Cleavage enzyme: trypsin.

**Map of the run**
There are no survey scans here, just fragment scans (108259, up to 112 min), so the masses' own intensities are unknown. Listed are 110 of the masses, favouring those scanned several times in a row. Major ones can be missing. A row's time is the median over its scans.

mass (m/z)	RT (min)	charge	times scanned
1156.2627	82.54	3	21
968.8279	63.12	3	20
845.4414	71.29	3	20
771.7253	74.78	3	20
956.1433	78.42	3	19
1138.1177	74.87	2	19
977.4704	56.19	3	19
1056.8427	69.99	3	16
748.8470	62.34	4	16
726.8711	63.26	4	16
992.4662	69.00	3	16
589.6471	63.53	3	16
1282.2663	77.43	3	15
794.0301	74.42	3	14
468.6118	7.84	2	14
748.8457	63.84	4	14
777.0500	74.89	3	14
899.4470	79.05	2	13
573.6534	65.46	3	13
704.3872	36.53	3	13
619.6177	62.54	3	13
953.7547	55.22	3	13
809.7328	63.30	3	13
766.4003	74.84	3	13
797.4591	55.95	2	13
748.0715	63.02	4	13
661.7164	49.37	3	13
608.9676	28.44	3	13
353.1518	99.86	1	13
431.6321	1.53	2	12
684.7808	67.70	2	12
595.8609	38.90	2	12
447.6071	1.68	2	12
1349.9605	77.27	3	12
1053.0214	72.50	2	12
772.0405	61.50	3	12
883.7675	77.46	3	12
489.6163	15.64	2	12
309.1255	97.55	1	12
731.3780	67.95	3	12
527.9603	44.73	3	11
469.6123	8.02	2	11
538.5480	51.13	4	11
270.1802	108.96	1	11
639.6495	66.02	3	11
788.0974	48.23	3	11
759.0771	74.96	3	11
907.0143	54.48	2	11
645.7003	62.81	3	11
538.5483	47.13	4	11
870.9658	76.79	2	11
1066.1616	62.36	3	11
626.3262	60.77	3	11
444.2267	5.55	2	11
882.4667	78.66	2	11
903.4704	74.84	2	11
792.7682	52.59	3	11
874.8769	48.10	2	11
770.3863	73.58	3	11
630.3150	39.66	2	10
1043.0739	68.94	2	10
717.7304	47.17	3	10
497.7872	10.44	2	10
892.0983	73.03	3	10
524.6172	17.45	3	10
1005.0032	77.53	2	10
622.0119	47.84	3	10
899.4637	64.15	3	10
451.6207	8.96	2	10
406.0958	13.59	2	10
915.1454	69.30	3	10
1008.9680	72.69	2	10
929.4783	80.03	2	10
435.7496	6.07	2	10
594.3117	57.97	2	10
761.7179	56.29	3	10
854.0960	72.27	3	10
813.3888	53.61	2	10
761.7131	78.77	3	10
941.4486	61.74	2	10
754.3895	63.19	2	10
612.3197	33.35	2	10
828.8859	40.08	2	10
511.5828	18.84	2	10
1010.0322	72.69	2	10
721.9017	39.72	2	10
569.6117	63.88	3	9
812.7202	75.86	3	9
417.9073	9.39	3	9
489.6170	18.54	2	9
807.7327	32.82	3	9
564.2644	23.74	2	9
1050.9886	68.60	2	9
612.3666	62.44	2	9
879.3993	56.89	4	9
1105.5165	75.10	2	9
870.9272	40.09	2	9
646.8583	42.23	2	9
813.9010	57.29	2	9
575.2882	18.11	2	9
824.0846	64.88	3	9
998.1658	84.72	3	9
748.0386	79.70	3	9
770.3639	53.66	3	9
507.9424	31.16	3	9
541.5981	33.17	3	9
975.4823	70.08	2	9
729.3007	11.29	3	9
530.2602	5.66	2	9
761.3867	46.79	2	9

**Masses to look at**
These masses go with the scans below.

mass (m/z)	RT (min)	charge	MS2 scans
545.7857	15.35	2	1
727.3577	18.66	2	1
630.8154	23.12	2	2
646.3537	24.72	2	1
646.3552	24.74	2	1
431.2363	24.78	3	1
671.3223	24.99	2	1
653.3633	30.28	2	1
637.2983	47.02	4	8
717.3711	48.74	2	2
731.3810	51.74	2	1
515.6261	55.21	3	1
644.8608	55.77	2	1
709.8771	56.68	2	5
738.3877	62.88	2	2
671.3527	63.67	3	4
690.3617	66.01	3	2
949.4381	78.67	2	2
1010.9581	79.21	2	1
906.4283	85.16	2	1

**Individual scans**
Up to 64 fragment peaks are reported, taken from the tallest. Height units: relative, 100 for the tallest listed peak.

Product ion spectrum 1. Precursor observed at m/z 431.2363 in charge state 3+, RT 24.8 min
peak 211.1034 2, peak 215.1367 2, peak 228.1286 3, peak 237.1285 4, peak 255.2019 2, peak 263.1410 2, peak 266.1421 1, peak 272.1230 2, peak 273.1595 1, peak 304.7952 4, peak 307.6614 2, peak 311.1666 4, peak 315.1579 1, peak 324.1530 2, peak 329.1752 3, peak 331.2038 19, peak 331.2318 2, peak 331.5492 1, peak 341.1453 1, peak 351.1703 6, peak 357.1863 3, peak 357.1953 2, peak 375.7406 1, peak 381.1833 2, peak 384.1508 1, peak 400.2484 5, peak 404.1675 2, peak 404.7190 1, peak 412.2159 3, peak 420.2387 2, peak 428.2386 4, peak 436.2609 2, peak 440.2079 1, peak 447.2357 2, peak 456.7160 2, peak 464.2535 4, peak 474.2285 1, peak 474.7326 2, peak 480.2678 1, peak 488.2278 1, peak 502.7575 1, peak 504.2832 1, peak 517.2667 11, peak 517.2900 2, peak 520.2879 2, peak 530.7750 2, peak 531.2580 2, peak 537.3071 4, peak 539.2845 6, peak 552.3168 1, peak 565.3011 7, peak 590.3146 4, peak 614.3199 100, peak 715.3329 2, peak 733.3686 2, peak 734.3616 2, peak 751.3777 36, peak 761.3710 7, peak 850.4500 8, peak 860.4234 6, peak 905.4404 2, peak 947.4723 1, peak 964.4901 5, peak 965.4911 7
Ion assignments:
331.2038,y3+ +GVR
517.2667,y5+ +AD
614.3199,y6+ +P
307.6614,y6++
751.3777,y7+ +H
850.4500,y8+ +V
964.4901,y9+ +N
539.2845,y10++ +L
215.1367,b2+ +IT
733.3686,y7-H2O+
734.3616,y7-NH3+
947.4723,y9-NH3+
474.2285,y9-NH3++
530.7750,y10-NH3++
272.1230,int DGV
440.2079,int PADGV
464.2535,int LNVH
Possible sequences:
* ITLNVHPADGVR	0.99

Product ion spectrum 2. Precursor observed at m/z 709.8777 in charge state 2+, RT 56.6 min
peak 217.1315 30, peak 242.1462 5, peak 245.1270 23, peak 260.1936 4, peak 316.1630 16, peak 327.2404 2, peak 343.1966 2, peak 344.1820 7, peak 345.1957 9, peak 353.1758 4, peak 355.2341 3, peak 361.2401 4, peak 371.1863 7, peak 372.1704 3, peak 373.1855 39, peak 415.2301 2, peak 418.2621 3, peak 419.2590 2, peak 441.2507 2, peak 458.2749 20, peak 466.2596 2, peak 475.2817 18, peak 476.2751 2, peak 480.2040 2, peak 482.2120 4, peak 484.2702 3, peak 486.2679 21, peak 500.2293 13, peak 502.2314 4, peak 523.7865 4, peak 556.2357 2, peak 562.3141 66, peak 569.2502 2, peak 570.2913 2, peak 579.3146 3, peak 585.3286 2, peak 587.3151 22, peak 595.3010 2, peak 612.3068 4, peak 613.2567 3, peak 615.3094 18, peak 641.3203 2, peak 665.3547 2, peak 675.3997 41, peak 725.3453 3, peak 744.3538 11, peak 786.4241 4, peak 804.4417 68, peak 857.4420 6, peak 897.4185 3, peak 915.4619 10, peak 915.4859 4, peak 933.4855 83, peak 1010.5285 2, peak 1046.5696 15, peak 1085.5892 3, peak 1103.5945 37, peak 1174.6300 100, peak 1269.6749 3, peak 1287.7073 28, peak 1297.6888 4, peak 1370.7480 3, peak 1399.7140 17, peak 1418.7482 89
Ion assignments:
260.1936,y2+ +LK
361.2401,y3+ +T
418.2621,y4+ +G
475.2817,y5+ +G
562.3141,y6+ +S
675.3997,y7+ +I
804.4417,y8+ +E
933.4855,y9+ +E
1046.5696,y10+ +L
523.7865,y10++
1103.5945,y11+ +G
1174.6300,y12+ +A
1287.7073,y13+ +I
245.1270,b2+ +MI
316.1630,b3+ +A
373.1855,b4+ +G
486.2679,b5+ +L
615.3094,b6+ +E
744.3538,b7+ +E
857.4420,b8+ +I
786.4241,y8-H2O+
915.4859,y9-H2O+
1085.5892,y11-H2O+
579.3146,y12-NH3++
1269.6749,y13-H2O+
217.1315,a2+
458.2749,a5+
587.3151,a6+
1418.7482,precursor+
242.1462,int IAG
371.1863,int AGLE
372.1704,int LEE
Possible sequences:
* MIAGLEEISGGTLK	0.99

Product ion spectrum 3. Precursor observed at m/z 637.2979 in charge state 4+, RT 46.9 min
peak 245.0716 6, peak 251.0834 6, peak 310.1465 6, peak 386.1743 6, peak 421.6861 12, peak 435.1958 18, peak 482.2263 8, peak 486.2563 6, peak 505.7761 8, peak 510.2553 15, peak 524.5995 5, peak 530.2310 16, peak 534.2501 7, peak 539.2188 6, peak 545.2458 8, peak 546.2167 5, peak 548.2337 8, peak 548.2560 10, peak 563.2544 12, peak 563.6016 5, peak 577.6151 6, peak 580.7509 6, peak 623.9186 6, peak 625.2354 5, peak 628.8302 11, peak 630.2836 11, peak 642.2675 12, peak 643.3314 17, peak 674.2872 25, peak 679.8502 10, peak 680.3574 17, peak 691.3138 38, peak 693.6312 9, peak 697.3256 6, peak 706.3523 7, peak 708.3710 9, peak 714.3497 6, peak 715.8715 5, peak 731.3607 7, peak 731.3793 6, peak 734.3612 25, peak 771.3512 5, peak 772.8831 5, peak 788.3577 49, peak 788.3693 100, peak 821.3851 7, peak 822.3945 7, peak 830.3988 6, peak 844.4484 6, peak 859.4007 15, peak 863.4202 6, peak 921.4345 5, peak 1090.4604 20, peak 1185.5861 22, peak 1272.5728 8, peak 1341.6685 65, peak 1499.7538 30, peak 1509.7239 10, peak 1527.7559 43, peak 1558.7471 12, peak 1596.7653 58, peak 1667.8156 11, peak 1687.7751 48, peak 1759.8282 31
Ion assignments:
435.1958,y4+
563.2544,y5+ +Q
691.3138,y6+ +Q
788.3693,y7+ +P
859.4007,y8+ +A
486.2563,b4+
1185.5861,b11+
1341.6685,b13+ +VG
1527.7559,b14+ +W
1687.7751,b15+ +C(cam)
674.2872,y6-NH3+
771.3512,y7-NH3+
386.1743,y7-NH3++
421.6861,y8-NH3++
1509.7239,b14-H2O+
1499.7538,a14+
Possible sequences:
* KIEDISGFTHGVGWC(cam)APQQGAC(cam)K	0.90

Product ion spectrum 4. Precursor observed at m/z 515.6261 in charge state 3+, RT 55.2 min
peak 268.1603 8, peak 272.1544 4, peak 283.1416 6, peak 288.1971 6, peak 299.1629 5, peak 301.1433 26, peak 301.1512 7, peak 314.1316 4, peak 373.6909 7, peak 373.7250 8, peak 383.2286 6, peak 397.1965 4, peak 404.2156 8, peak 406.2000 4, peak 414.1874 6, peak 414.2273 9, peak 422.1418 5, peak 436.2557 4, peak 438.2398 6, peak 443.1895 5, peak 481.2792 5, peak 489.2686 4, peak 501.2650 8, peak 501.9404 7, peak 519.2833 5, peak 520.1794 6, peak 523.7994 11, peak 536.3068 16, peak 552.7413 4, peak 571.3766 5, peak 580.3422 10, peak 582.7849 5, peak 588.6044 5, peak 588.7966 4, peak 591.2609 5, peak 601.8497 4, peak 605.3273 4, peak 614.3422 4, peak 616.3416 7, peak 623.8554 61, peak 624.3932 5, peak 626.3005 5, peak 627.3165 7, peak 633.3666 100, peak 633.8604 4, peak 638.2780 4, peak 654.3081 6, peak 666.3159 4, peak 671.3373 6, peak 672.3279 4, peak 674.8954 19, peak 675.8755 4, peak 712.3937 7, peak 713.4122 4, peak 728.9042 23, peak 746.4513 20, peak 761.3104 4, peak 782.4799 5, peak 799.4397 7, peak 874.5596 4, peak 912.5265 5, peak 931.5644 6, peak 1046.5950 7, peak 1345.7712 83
Ion assignments:
288.1971,y2+ +LR
536.3068,y4+ +FT
633.3666,y5+ +P
746.4513,y6+ +I
373.7250,y6++
874.5596,y7+ +K
931.5644,y8+ +G
1046.5950,y9+ +D
523.7994,y9++
580.3422,y10++ +L
623.8554,y11++ +S
1345.7712,y12+ +V
671.3373,b7+
799.4397,b8+ +K
912.5265,b9+ +I
519.2833,y4-NH3+
616.3416,y5-NH3+
728.9042,y13-NH3++
481.2792,b5-H2O+
654.3081,b7-NH3+
301.1512,int DGK
Possible sequences:
* AQVSLDGKIPFTLR	0.99

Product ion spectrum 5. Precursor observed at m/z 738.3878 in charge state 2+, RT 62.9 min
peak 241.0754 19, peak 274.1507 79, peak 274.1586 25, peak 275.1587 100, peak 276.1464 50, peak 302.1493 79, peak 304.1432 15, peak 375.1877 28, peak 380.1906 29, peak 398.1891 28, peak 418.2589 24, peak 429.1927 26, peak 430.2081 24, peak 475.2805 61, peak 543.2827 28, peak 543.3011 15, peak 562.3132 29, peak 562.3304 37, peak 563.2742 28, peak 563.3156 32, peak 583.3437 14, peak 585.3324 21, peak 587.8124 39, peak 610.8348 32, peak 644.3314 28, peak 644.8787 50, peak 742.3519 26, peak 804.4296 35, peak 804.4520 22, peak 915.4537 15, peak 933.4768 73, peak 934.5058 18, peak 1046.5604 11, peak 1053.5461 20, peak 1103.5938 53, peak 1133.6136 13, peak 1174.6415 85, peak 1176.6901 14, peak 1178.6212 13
Relative to scan 2, this peptide measures about 57.02 Da heavier. Shared peaks include scan 2's y4+, y5+, y6+, y8+, y9+, y10+ and y11+. Shifted by that mass: that scan's b2+ to 302.1493, b4+ to 430.2081, b5+ to 543.2827.
Ion assignments:
418.2589,y4+
475.2805,y5+ +G
562.3132,y6+ +S
804.4520,y8+ +EI
933.4768,y9+ +E
1046.5604,y10+ +L
1103.5938,y11+ +G
587.8124,y12++ +A
302.1493,b2+ +(cam)-MI
430.2081,b4+ +AG
543.2827,b5+ +L
915.4537,y9-H2O+
274.1586,a2+
429.1927,int GLEE
Possible sequences:
* (cam)-MIAGLEEISGGTLK	0.70
* something else	0.30

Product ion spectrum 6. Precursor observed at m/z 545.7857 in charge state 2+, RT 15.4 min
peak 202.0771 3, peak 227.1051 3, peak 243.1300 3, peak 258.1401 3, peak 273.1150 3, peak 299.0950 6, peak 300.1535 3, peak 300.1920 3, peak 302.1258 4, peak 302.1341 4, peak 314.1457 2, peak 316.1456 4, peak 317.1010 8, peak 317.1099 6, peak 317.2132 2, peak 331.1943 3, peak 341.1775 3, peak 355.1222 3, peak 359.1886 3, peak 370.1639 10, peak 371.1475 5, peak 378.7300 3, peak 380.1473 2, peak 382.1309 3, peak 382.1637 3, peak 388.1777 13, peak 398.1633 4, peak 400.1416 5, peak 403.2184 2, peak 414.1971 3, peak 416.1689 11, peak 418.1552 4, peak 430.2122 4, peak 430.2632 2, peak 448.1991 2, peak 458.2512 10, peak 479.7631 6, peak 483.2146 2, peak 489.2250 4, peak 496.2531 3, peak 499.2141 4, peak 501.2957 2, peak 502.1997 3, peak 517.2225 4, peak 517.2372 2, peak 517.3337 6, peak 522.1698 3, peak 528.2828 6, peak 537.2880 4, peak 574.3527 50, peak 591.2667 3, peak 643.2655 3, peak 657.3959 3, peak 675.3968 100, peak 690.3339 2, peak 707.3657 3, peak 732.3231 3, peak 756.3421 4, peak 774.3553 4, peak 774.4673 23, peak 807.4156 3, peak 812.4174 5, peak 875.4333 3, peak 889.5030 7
Ion assignments:
317.2132,y3+ +VAK
517.3337,y5+ +SL
574.3527,y6+ +G
675.3968,y7+ +T
774.4673,y8+ +V
889.5030,y9+ +D
317.1099,b4+
416.1689,b5+ +V
517.2225,b6+ +T
774.3553,b9+ +GSL
300.1920,y3-NH3+
657.3959,y7-H2O+
378.7300,y8-H2O++
479.7631,y10-H2O++
299.0950,b4-H2O+
398.1633,b5-H2O+
499.2141,b6-H2O+
643.2655,b8-H2O+
756.3421,b9-H2O+
388.1777,a5+
489.2250,a6+
537.2880,precursor-NH3++
302.1341,int SDV
359.1886,int TGSL
Possible sequences:
* GGSDVTGSLVAK	0.99

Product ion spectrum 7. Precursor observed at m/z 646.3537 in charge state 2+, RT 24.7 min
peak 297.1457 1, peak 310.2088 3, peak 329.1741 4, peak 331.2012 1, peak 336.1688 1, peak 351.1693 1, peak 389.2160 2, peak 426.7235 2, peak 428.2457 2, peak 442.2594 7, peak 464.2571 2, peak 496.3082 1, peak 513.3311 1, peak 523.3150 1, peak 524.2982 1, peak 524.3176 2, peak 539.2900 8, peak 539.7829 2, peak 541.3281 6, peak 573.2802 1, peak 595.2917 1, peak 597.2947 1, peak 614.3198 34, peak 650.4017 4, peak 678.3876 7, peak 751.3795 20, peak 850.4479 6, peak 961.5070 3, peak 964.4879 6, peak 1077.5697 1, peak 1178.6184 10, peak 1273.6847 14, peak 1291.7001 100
The same neutral mass as scan 1, in a different charge state and at about the same time. The peaks in common include scan 1's y6+, y7+, y8+, y9+ and y10++.
Ion assignments:
614.3198,y6+
751.3795,y7+ +H
850.4479,y8+ +V
964.4879,y9+ +N
1077.5697,y10+ +L
539.2900,y10++
1178.6184,y11+ +T
442.2594,b4+
541.3281,b5+ +V
678.3876,b6+ +H
961.5070,b9+ +PAD
597.2947,y6-NH3+
310.2088,b3-H2O+
523.3150,b5-H2O+
524.2982,b5-NH3+
1291.7001,precursor+
428.2457,int TLNV
464.2571,int LNVH
Possible sequences:
* ITLNVHPADGVR	0.99

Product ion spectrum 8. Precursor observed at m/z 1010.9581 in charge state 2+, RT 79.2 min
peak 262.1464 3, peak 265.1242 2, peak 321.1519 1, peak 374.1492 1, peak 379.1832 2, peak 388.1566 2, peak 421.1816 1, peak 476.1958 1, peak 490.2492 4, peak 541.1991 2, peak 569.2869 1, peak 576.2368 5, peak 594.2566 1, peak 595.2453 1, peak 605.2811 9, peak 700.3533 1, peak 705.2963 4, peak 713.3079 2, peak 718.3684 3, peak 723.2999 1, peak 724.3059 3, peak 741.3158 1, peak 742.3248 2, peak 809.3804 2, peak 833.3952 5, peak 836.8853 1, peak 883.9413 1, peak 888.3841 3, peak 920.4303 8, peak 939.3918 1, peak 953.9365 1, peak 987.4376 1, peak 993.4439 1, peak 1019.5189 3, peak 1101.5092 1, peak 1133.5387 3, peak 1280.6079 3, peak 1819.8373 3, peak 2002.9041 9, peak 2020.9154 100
Ion assignments:
262.1464,y2+ +SR
605.2811,y5+ +DLD
718.3684,y6+ +L
833.3952,y7+ +D
920.4303,y8+ +S
1133.5387,y10+ +NV
1280.6079,y11+ +F
836.8853,y15++
1819.8373,y16+ +F
953.9365,y17++ +S
594.2566,b7+
741.3158,b8+ +F
888.3841,b9+ +F
1101.5092,b11+ +NV
700.3533,y6-H2O+
388.1566,b5-H2O+
576.2368,b7-H2O+
723.2999,b8-H2O+
2020.9154,precursor+
Possible sequences:
* GGSFGSTFFNVSDLDLDSR	0.99

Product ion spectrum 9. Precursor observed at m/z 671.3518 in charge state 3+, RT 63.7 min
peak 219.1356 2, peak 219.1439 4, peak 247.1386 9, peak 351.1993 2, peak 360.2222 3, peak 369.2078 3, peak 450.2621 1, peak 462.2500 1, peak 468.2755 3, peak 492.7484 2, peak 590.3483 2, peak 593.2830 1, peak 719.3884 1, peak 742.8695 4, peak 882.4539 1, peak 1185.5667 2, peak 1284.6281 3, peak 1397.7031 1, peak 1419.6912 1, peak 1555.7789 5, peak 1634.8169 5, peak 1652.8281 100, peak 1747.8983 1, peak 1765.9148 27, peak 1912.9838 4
Ion assignments:
462.2500,y4+
590.3483,y5+ +K
719.3884,y6+ +E
882.4539,y7+ +Y
1185.5667,y10+ +SDT
593.2830,y10++
1284.6281,y11+ +V
1397.7031,y12+ +L
742.8695,y13++ +S
1555.7789,y14+ +A
1652.8281,y15+ +P
1765.9148,y16+ +I
1912.9838,y17+ +F
360.2222,b3+ +VFI
1634.8169,y15-H2O+
1747.8983,y16-H2O+
Possible sequences:
* VFIPASLVSDTYEKDLSK	0.99

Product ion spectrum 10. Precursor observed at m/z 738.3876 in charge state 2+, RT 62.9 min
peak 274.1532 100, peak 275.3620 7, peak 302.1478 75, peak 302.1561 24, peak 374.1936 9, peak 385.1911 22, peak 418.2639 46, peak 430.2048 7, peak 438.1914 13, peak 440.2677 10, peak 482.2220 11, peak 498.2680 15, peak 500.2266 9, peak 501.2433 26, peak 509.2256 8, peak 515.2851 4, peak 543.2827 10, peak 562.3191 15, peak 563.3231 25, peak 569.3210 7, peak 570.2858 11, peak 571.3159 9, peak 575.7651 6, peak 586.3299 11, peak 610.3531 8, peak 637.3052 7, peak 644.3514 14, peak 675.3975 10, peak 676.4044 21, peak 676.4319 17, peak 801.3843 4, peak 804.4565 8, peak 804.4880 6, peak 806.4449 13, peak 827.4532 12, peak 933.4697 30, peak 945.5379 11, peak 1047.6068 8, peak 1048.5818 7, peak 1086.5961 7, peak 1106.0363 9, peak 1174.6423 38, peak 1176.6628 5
Compared with scan 2, this peptide measures about 57.02 Da heavier. Shared peaks include scan 2's y4+, y6+, y7+, y8+ and y12+. Shifted by that mass: scan 2's b4+ to 430.2048, b7+ to 801.3843.
Ion assignments:
418.2639,y4+
562.3191,y6+ +SG
675.3975,y7+ +I
804.4565,y8+ +E
1174.6423,y12+
644.3514,y13++ +I
302.1561,b2+ +(cam)-MI
430.2048,b4+ +AG
801.3843,b7+ +LEE
515.2851,y10-NH3++
274.1532,a2+
Possible sequences:
* (cam)-MIAGLEEISGGTLK	0.75
* M(cam)IAGLEEISGGTLK	0.10
* something else	0.15
Same sequence; the site is what is uncertain.

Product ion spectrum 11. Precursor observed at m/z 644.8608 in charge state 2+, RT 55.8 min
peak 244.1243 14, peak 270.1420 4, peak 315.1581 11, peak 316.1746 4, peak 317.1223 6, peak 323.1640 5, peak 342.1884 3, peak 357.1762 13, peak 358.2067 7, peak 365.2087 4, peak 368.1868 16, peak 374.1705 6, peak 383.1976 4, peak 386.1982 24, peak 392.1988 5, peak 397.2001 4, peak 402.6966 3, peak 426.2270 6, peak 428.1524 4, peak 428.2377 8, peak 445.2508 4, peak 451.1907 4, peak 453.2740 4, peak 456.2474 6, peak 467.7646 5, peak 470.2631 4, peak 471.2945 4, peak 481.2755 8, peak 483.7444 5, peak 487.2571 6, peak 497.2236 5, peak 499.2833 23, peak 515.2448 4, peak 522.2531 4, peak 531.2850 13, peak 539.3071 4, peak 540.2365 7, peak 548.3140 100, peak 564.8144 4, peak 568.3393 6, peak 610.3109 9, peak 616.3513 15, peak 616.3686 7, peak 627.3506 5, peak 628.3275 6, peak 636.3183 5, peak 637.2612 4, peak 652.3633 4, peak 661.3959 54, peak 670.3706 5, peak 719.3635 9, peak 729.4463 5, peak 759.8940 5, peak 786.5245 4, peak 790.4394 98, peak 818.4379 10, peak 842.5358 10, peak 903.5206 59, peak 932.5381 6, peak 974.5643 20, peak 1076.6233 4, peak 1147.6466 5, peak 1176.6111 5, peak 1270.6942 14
Ion assignments:
548.3140,y4+
661.3959,y5+ +I
790.4394,y6+ +E
903.5206,y7+ +L
974.5643,y8+ +A
386.1982,b5+
499.2833,b6+ +L
628.3275,b7+ +E
531.2850,y4-NH3+
564.8144,y10-H2O++
368.1868,b5-H2O+
481.2755,b6-H2O+
610.3109,b7-H2O+
358.2067,a5+
Possible sequences:
* AAATALEIPLYR	0.90

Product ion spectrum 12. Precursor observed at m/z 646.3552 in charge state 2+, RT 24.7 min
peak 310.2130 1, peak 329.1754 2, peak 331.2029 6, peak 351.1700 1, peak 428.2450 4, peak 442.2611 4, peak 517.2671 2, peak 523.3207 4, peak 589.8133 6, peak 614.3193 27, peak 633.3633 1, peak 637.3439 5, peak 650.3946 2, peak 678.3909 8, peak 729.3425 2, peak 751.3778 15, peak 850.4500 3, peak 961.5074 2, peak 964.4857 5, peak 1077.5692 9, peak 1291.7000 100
Same precursor as scan 7 and at about the same time. Shared peaks include that scan's b4+, b6+, b9+, y6+, y7+, y8+, y9+ and y10+.
Ion assignments:
331.2029,y3+ +GVR
517.2671,y5+ +AD
614.3193,y6+ +P
751.3778,y7+ +H
850.4500,y8+ +V
964.4857,y9+ +N
1077.5692,y10+ +L
589.8133,y11++ +T
442.2611,b4+
678.3909,b6+ +VH
961.5074,b9+ +PAD
310.2130,b3-H2O+
523.3207,b5-H2O+
650.3946,a6+
637.3439,precursor-H2O++
1291.7000,precursor+
428.2450,int TLNV
Possible sequences:
* ITLNVHPADGVR	0.99

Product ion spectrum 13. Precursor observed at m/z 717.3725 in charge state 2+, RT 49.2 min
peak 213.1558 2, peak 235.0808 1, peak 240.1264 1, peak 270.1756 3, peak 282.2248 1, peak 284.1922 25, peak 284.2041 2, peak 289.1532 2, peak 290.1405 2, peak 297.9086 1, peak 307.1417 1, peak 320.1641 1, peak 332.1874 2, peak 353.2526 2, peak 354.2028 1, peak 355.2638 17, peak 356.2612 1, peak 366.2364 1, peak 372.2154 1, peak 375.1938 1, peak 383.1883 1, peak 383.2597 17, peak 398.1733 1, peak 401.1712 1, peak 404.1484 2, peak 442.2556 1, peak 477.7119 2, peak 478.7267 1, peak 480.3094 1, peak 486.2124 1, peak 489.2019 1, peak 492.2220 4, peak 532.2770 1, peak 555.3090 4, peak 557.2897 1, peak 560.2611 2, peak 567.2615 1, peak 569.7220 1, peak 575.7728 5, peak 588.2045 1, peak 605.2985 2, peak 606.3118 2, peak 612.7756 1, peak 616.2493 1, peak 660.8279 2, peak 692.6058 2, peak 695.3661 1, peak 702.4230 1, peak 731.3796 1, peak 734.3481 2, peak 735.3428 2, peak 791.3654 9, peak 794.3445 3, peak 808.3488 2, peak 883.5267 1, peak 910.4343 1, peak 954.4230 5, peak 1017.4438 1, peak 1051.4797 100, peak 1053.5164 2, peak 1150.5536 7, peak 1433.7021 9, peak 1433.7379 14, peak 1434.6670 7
Ion assignments:
332.1874,y3+ +GQK
492.2220,y4+ +C(cam)
605.2985,y5+ +I
734.3481,y6+ +E
791.3654,y7+ +G
954.4230,y8+ +Y
477.7119,y8++
1051.4797,y9+ +P
1150.5536,y10+ +V
575.7728,y10++
660.8279,y12++ +GL
284.1922,b3+ +LGL
383.2597,b4+ +V
480.3094,b5+ +P
567.2615,y10-NH3++
355.2638,a4+
213.1558,int LV
270.1756,int GLV
560.2611,int PYGEI
Possible sequences:
* LGLVPYGEIC(cam)GQK	0.99

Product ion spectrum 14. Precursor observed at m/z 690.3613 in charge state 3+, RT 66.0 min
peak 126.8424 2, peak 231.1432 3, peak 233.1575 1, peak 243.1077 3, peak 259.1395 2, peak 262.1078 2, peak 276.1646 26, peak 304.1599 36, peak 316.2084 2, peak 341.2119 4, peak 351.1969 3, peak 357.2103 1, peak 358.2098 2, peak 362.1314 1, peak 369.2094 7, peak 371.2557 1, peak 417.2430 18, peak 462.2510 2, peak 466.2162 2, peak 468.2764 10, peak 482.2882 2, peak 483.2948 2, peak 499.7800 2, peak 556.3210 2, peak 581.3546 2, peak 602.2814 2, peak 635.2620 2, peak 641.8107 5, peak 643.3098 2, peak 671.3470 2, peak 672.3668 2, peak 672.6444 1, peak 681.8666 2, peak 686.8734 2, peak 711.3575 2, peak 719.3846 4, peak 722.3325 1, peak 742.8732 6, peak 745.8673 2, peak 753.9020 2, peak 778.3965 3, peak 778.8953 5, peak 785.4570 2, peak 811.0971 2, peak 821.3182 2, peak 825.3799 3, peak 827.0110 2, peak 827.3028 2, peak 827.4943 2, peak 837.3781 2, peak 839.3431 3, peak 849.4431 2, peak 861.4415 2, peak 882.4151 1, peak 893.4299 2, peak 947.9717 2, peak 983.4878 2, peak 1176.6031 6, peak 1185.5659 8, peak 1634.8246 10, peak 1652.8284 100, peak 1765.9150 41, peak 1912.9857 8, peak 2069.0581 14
Relative to scan 9, the neutral mass is about 57.03 Da heavier. The peaks in common include scan 9's y4+, y6+, y10+, y13++, y15+, y16+ and y17+. Shifted by that mass: scan 9's b3+ to 417.2430.
Ion assignments:
462.2510,y4+
719.3846,y6+ +EK
983.4878,y8+ +TY
1185.5659,y10+ +SD
742.8732,y13++ +SLV
778.3965,y14++ +A
1652.8284,y15+ +P
1765.9150,y16+ +I
1912.9857,y17+ +F
304.1599,b2+ +(cam)-VF
417.2430,b3+ +I
672.3668,b6+ +PAS
785.4570,b7+ +L
351.1969,y6-H2O++
1634.8246,y15-H2O+
947.9717,y17-H2O++
276.1646,a2+
2069.0581,precursor+
357.2103,int KDL
358.2098,int FIP
369.2094,int IPAS
468.2764,int PASLV
778.8953,y14++ isotope
Possible sequences:
* (cam)-VFIPASLVSDTYEKDLSK	0.90

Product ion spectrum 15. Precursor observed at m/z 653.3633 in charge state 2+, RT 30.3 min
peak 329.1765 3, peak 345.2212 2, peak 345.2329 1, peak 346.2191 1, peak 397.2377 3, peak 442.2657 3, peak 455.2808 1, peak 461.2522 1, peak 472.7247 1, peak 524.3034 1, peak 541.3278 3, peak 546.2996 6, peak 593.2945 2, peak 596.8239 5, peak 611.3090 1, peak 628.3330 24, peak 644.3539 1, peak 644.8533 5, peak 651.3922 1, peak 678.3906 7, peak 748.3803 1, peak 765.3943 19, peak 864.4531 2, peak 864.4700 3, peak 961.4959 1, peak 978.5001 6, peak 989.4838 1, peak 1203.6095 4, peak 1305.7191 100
Relative to scan 12, the neutral mass is about 14.02 Da heavier. Shared peaks include scan 12's b4+, b6+ and b9+. Shifted by that mass: that scan's y3+ to 345.2212, y6+ to 628.3330, y7+ to 765.3943, y8+ to 864.4700, y9+ to 978.5001.
Ion assignments:
345.2212,y3+ +GVR(me)
628.3330,y6+ +PAD
765.3943,y7+ +H
864.4700,y8+ +V
978.5001,y9+ +N
546.2996,y10++ +L
596.8239,y11++ +T
442.2657,b4+
541.3278,b5+ +V
678.3906,b6+ +H
961.4959,b9+ +PAD
611.3090,y6-NH3+
748.3803,y7-NH3+
524.3034,b5-NH3+
644.3539,precursor-H2O++
644.8533,precursor-NH3++
1305.7191,precursor+
329.1765,int TLN
Possible sequences:
* ITLNVHPADGVR(me)	0.80
* ITLNVHPAD(me)GVR	0.05
* something else	0.15
Same sequence; the site is what is uncertain.

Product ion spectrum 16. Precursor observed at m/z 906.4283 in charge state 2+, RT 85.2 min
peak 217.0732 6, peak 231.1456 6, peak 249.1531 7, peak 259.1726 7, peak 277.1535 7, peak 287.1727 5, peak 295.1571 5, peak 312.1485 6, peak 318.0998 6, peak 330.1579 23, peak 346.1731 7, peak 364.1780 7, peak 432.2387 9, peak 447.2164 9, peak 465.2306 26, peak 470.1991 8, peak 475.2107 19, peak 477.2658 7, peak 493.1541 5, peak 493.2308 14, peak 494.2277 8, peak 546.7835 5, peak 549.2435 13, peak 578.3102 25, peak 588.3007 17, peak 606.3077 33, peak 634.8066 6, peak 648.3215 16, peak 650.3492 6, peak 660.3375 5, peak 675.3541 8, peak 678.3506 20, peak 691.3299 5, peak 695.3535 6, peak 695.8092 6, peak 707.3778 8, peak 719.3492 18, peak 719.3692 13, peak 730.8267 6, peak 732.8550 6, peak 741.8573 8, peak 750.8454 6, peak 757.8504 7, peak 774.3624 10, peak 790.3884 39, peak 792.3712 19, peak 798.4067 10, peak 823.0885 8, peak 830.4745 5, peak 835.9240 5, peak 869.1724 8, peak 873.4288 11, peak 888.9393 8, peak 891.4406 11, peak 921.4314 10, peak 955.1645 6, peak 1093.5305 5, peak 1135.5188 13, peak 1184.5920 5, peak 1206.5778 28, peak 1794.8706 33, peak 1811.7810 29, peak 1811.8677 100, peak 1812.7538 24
Ion assignments:
549.2435,y5+
648.3215,y6+ +V
719.3492,y7+ +A
790.3884,y8+ +A
921.4314,y9+ +M
1135.5188,y11+ +DV
1206.5778,y12+ +A
660.3375,y13++ +L
741.8573,y14++ +Y
798.4067,y15++ +L
493.2308,b4+
606.3077,b5+ +L
792.3712,b7+ +AD
891.4406,b8+ +V
1093.5305,b10+ +MA
732.8550,y14-H2O++
475.2107,b4-H2O+
588.3007,b5-H2O+
774.3624,b7-H2O+
873.4288,b8-H2O+
465.2306,a4+
1811.8677,precursor+
477.2658,int SLYL
Possible sequences:
* ESLYLADVMAAVTDADK	0.99

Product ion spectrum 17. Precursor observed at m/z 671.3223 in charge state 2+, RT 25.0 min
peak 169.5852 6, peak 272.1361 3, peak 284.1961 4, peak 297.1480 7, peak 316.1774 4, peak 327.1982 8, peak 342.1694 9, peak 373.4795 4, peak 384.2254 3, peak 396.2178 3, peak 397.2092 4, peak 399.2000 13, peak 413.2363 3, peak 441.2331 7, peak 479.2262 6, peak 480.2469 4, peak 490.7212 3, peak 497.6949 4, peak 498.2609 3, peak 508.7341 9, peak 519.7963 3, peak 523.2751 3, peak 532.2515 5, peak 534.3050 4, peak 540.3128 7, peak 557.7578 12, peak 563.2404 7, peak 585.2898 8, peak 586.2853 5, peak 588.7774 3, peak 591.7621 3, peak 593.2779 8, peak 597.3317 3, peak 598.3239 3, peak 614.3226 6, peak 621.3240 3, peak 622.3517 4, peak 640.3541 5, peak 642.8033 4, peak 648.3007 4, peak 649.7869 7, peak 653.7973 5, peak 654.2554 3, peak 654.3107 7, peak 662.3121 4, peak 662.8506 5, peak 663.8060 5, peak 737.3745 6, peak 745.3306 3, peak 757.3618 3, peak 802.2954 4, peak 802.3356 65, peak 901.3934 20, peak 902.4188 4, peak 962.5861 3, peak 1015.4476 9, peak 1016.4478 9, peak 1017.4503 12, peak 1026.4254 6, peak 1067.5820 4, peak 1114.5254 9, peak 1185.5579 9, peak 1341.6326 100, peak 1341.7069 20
Ion assignments:
399.2000,y3+ +SHR
585.2898,y4+ +W
745.3306,y5+ +C(cam)
802.3356,y6+ +G
901.3934,y7+ +V
1015.4476,y8+ +N
1114.5254,y9+ +V
557.7578,y9++
1185.5579,y10+ +A
593.2779,y10++
642.8033,y11++ +V
327.1982,b4+
540.3128,b6+ +NV
597.3317,b7+ +G
757.3618,b8+ +C(cam)
523.2751,b6-NH3+
662.3121,precursor-H2O++
1341.6326,precursor+
1016.4478,y8+ isotope
Possible sequences:
* GVAVNVGC(cam)WSHR	0.99

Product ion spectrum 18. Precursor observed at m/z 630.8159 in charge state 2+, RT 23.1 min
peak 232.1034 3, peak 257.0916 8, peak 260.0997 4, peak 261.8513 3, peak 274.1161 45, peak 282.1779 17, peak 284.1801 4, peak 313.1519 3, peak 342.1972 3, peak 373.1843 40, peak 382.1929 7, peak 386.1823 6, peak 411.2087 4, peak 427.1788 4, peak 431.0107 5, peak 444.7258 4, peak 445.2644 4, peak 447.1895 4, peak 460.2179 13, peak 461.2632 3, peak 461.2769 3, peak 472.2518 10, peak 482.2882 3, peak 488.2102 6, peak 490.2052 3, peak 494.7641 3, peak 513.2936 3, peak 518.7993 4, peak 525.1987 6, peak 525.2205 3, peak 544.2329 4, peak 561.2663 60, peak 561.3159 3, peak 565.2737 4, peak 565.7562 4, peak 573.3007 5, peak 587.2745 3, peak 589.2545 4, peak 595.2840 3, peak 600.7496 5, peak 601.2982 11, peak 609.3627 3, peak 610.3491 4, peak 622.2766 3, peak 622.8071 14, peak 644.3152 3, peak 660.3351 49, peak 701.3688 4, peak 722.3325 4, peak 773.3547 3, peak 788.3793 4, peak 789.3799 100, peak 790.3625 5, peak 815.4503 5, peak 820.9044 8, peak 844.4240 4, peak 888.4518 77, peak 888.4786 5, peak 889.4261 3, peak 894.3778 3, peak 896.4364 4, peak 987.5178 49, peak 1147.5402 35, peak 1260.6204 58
Ion assignments:
460.2179,y4+
561.2663,y5+ +T
660.3351,y6+ +V
789.3799,y7+ +E
888.4518,y8+ +V
444.7258,y8++
987.5178,y9+ +V
1147.5402,y10+ +C(cam)
274.1161,b2+ +LC(cam)
373.1843,b3+ +V
472.2518,b4+ +V
601.2982,b5+ +E
544.2329,y5-NH3+
386.1823,y7-H2O++
565.2737,y10-H2O++
565.7562,y10-NH3++
573.3007,a5+
1260.6204,precursor+
488.2102,int C(cam)VVE
Possible sequences:
* LC(cam)VVEVTNNGR	0.99

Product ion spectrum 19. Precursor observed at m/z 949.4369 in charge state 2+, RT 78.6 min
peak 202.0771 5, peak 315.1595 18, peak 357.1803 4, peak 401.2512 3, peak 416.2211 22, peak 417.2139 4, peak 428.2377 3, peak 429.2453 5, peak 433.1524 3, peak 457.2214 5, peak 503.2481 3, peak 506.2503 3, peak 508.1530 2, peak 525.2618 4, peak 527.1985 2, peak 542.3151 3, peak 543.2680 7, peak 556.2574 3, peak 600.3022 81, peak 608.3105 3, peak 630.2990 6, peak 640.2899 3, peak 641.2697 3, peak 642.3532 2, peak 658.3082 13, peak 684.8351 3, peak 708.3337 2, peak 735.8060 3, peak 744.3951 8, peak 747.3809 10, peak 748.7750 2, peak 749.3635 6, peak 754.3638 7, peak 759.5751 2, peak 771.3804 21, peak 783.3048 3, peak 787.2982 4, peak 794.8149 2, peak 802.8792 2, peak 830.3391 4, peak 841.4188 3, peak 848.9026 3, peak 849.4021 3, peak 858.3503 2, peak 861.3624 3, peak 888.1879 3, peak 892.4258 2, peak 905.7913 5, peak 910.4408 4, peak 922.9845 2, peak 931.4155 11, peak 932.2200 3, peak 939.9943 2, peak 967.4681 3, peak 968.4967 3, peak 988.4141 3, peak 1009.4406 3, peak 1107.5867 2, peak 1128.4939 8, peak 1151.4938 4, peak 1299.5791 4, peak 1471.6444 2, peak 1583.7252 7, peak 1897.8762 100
Ion assignments:
416.2211,y4+
503.2481,y5+ +S
600.3022,y6+ +P
747.3809,y7+ +F
910.4408,y8+ +Y
967.4681,y9+ +G
735.8060,y13++
1583.7252,y14+ +L
848.9026,y15++ +L
202.0771,b2+ +SN
315.1595,b3+ +L
543.2680,b5+ +LD
658.3082,b6+ +D
771.3804,b7+ +I
931.4155,b8+ +C(cam)
1151.4938,b10+ +GY
892.4258,y8-H2O+
525.2618,b5-H2O+
640.2899,b6-H2O+
641.2697,b6-NH3+
754.3638,b7-NH3+
849.4021,y15++ isotope
Possible sequences:
* SNLLDDIC(cam)GYFPSPSGR	0.99

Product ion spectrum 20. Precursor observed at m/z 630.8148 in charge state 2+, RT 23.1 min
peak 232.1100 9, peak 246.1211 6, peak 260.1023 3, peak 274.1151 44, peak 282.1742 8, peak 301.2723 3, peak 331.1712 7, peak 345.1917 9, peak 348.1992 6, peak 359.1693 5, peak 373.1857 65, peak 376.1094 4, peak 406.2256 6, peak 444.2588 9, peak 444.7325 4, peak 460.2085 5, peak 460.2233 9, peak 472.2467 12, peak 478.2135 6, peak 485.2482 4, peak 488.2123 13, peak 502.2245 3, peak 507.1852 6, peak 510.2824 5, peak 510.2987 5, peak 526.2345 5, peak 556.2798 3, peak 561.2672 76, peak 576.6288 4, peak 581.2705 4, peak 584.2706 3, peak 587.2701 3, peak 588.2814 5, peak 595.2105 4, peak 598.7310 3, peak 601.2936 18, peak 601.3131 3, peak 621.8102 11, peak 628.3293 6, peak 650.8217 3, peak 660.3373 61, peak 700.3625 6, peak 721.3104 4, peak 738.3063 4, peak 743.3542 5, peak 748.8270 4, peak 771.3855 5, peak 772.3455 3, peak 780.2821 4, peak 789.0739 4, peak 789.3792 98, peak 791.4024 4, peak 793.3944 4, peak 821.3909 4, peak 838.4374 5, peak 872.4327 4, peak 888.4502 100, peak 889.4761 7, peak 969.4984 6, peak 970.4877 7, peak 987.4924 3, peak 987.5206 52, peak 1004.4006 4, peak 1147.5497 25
The same precursor as scan 18 and at about the same time. The peaks in common include scan 18's y4+, y5+, y6+, y7+, y8+, y8++, y9+ and y10+.
Ion assignments:
460.2233,y4+
561.2672,y5+ +T
660.3373,y6+ +V
789.3792,y7+ +E
888.4502,y8+ +V
444.7325,y8++
987.5206,y9+ +V
1147.5497,y10+ +C(cam)
274.1151,b2+ +LC(cam)
373.1857,b3+ +V
472.2467,b4+ +V
601.2936,b5+ +E
700.3625,b6+ +V
771.3855,y7-H2O+
772.3455,y7-NH3+
969.4984,y9-H2O+
970.4877,y9-NH3+
485.2482,y9-H2O++
246.1211,a2+
345.1917,a3+
444.2588,a4+
621.8102,precursor-H2O++
232.1100,int C(cam)V-CO
260.1023,int C(cam)V
359.1693,int C(cam)VV
488.2123,int C(cam)VVE
Possible sequences:
* LC(cam)VVEVTNNGR	0.99

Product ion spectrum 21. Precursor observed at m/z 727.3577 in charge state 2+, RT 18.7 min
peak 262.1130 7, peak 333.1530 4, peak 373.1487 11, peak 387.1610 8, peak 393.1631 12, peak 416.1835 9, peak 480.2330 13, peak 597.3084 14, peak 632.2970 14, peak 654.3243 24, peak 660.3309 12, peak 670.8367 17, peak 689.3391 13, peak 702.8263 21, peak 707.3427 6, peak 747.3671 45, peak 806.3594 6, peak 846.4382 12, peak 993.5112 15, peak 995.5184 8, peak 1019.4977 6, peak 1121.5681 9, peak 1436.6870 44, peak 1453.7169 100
Ion assignments:
660.3309,y5+
747.3671,y6+ +S
846.4382,y7+ +V
993.5112,y8+ +F
1121.5681,y10+ +GA
262.1130,b2+ +NF
333.1530,b3+ +A
707.3427,b7+
373.1487,b4-NH3+
689.3391,b7-H2O+
Possible sequences:
* NFAGAFVSENKNR	0.90

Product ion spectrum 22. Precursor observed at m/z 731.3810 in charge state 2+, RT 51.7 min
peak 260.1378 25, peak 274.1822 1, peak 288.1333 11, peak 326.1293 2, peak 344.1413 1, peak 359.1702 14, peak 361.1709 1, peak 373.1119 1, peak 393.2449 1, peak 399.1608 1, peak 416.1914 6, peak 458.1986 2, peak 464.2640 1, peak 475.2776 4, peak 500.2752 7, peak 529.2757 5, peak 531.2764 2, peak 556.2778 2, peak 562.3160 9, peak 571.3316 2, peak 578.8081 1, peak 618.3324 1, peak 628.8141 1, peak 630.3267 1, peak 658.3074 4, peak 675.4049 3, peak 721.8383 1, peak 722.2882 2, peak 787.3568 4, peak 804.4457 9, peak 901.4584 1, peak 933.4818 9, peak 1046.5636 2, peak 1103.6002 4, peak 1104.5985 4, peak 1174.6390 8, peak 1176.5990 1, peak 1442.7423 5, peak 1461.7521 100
Compared with scan 2, this peptide measures about 43.01 Da heavier. Recurring here: that scan's y5+, y6+, y7+, y8+, y9+, y10+, y11+ and y12+. Moved by the same mass: scan 2's b2+ to 288.1333, b3+ to 359.1702, b4+ to 416.1914, b5+ to 529.2757, b6+ to 658.3074.
Ion assignments:
475.2776,y5+
562.3160,y6+ +S
675.4049,y7+ +I
804.4457,y8+ +E
933.4818,y9+ +E
1046.5636,y10+ +L
1103.6002,y11+ +G
1174.6390,y12+ +A
288.1333,b2+ +(carb)-MI
359.1702,b3+ +A
416.1914,b4+ +G
529.2757,b5+ +L
658.3074,b6+ +E
787.3568,b7+ +E
578.8081,y12-H2O++
260.1378,a2+
630.3267,a6+
1461.7521,precursor+
1104.5985,y11+ isotope
Possible sequences:
* (carb)-MIAGLEEISGGTLK	0.90

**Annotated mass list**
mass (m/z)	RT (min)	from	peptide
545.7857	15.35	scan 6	GGSDVTGSLVAK
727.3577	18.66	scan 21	NFAGAFVSENKNR
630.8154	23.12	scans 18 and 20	LC(cam)VVEVTNNGR
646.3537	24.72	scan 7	ITLNVHPADGVR
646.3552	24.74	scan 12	ITLNVHPADGVR
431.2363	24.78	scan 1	ITLNVHPADGVR
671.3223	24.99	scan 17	GVAVNVGC(cam)WSHR
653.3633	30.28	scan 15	ITLNVHPADGVR(me) (site uncertain)
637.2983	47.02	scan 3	KIEDISGFTHGVGWC(cam)APQQGAC(cam)K
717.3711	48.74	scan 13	LGLVPYGEIC(cam)GQK
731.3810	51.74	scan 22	(carb)-MIAGLEEISGGTLK
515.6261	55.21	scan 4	AQVSLDGKIPFTLR
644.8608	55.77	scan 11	AAATALEIPLYR
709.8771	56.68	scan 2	MIAGLEEISGGTLK
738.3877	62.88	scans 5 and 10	(cam)-MIAGLEEISGGTLK (site uncertain)
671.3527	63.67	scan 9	VFIPASLVSDTYEKDLSK
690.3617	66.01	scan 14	(cam)-VFIPASLVSDTYEKDLSK
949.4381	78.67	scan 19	SNLLDDIC(cam)GYFPSPSGR
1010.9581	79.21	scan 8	GGSFGSTFFNVSDLDLDSR
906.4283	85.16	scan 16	ESLYLADVMAAVTDADK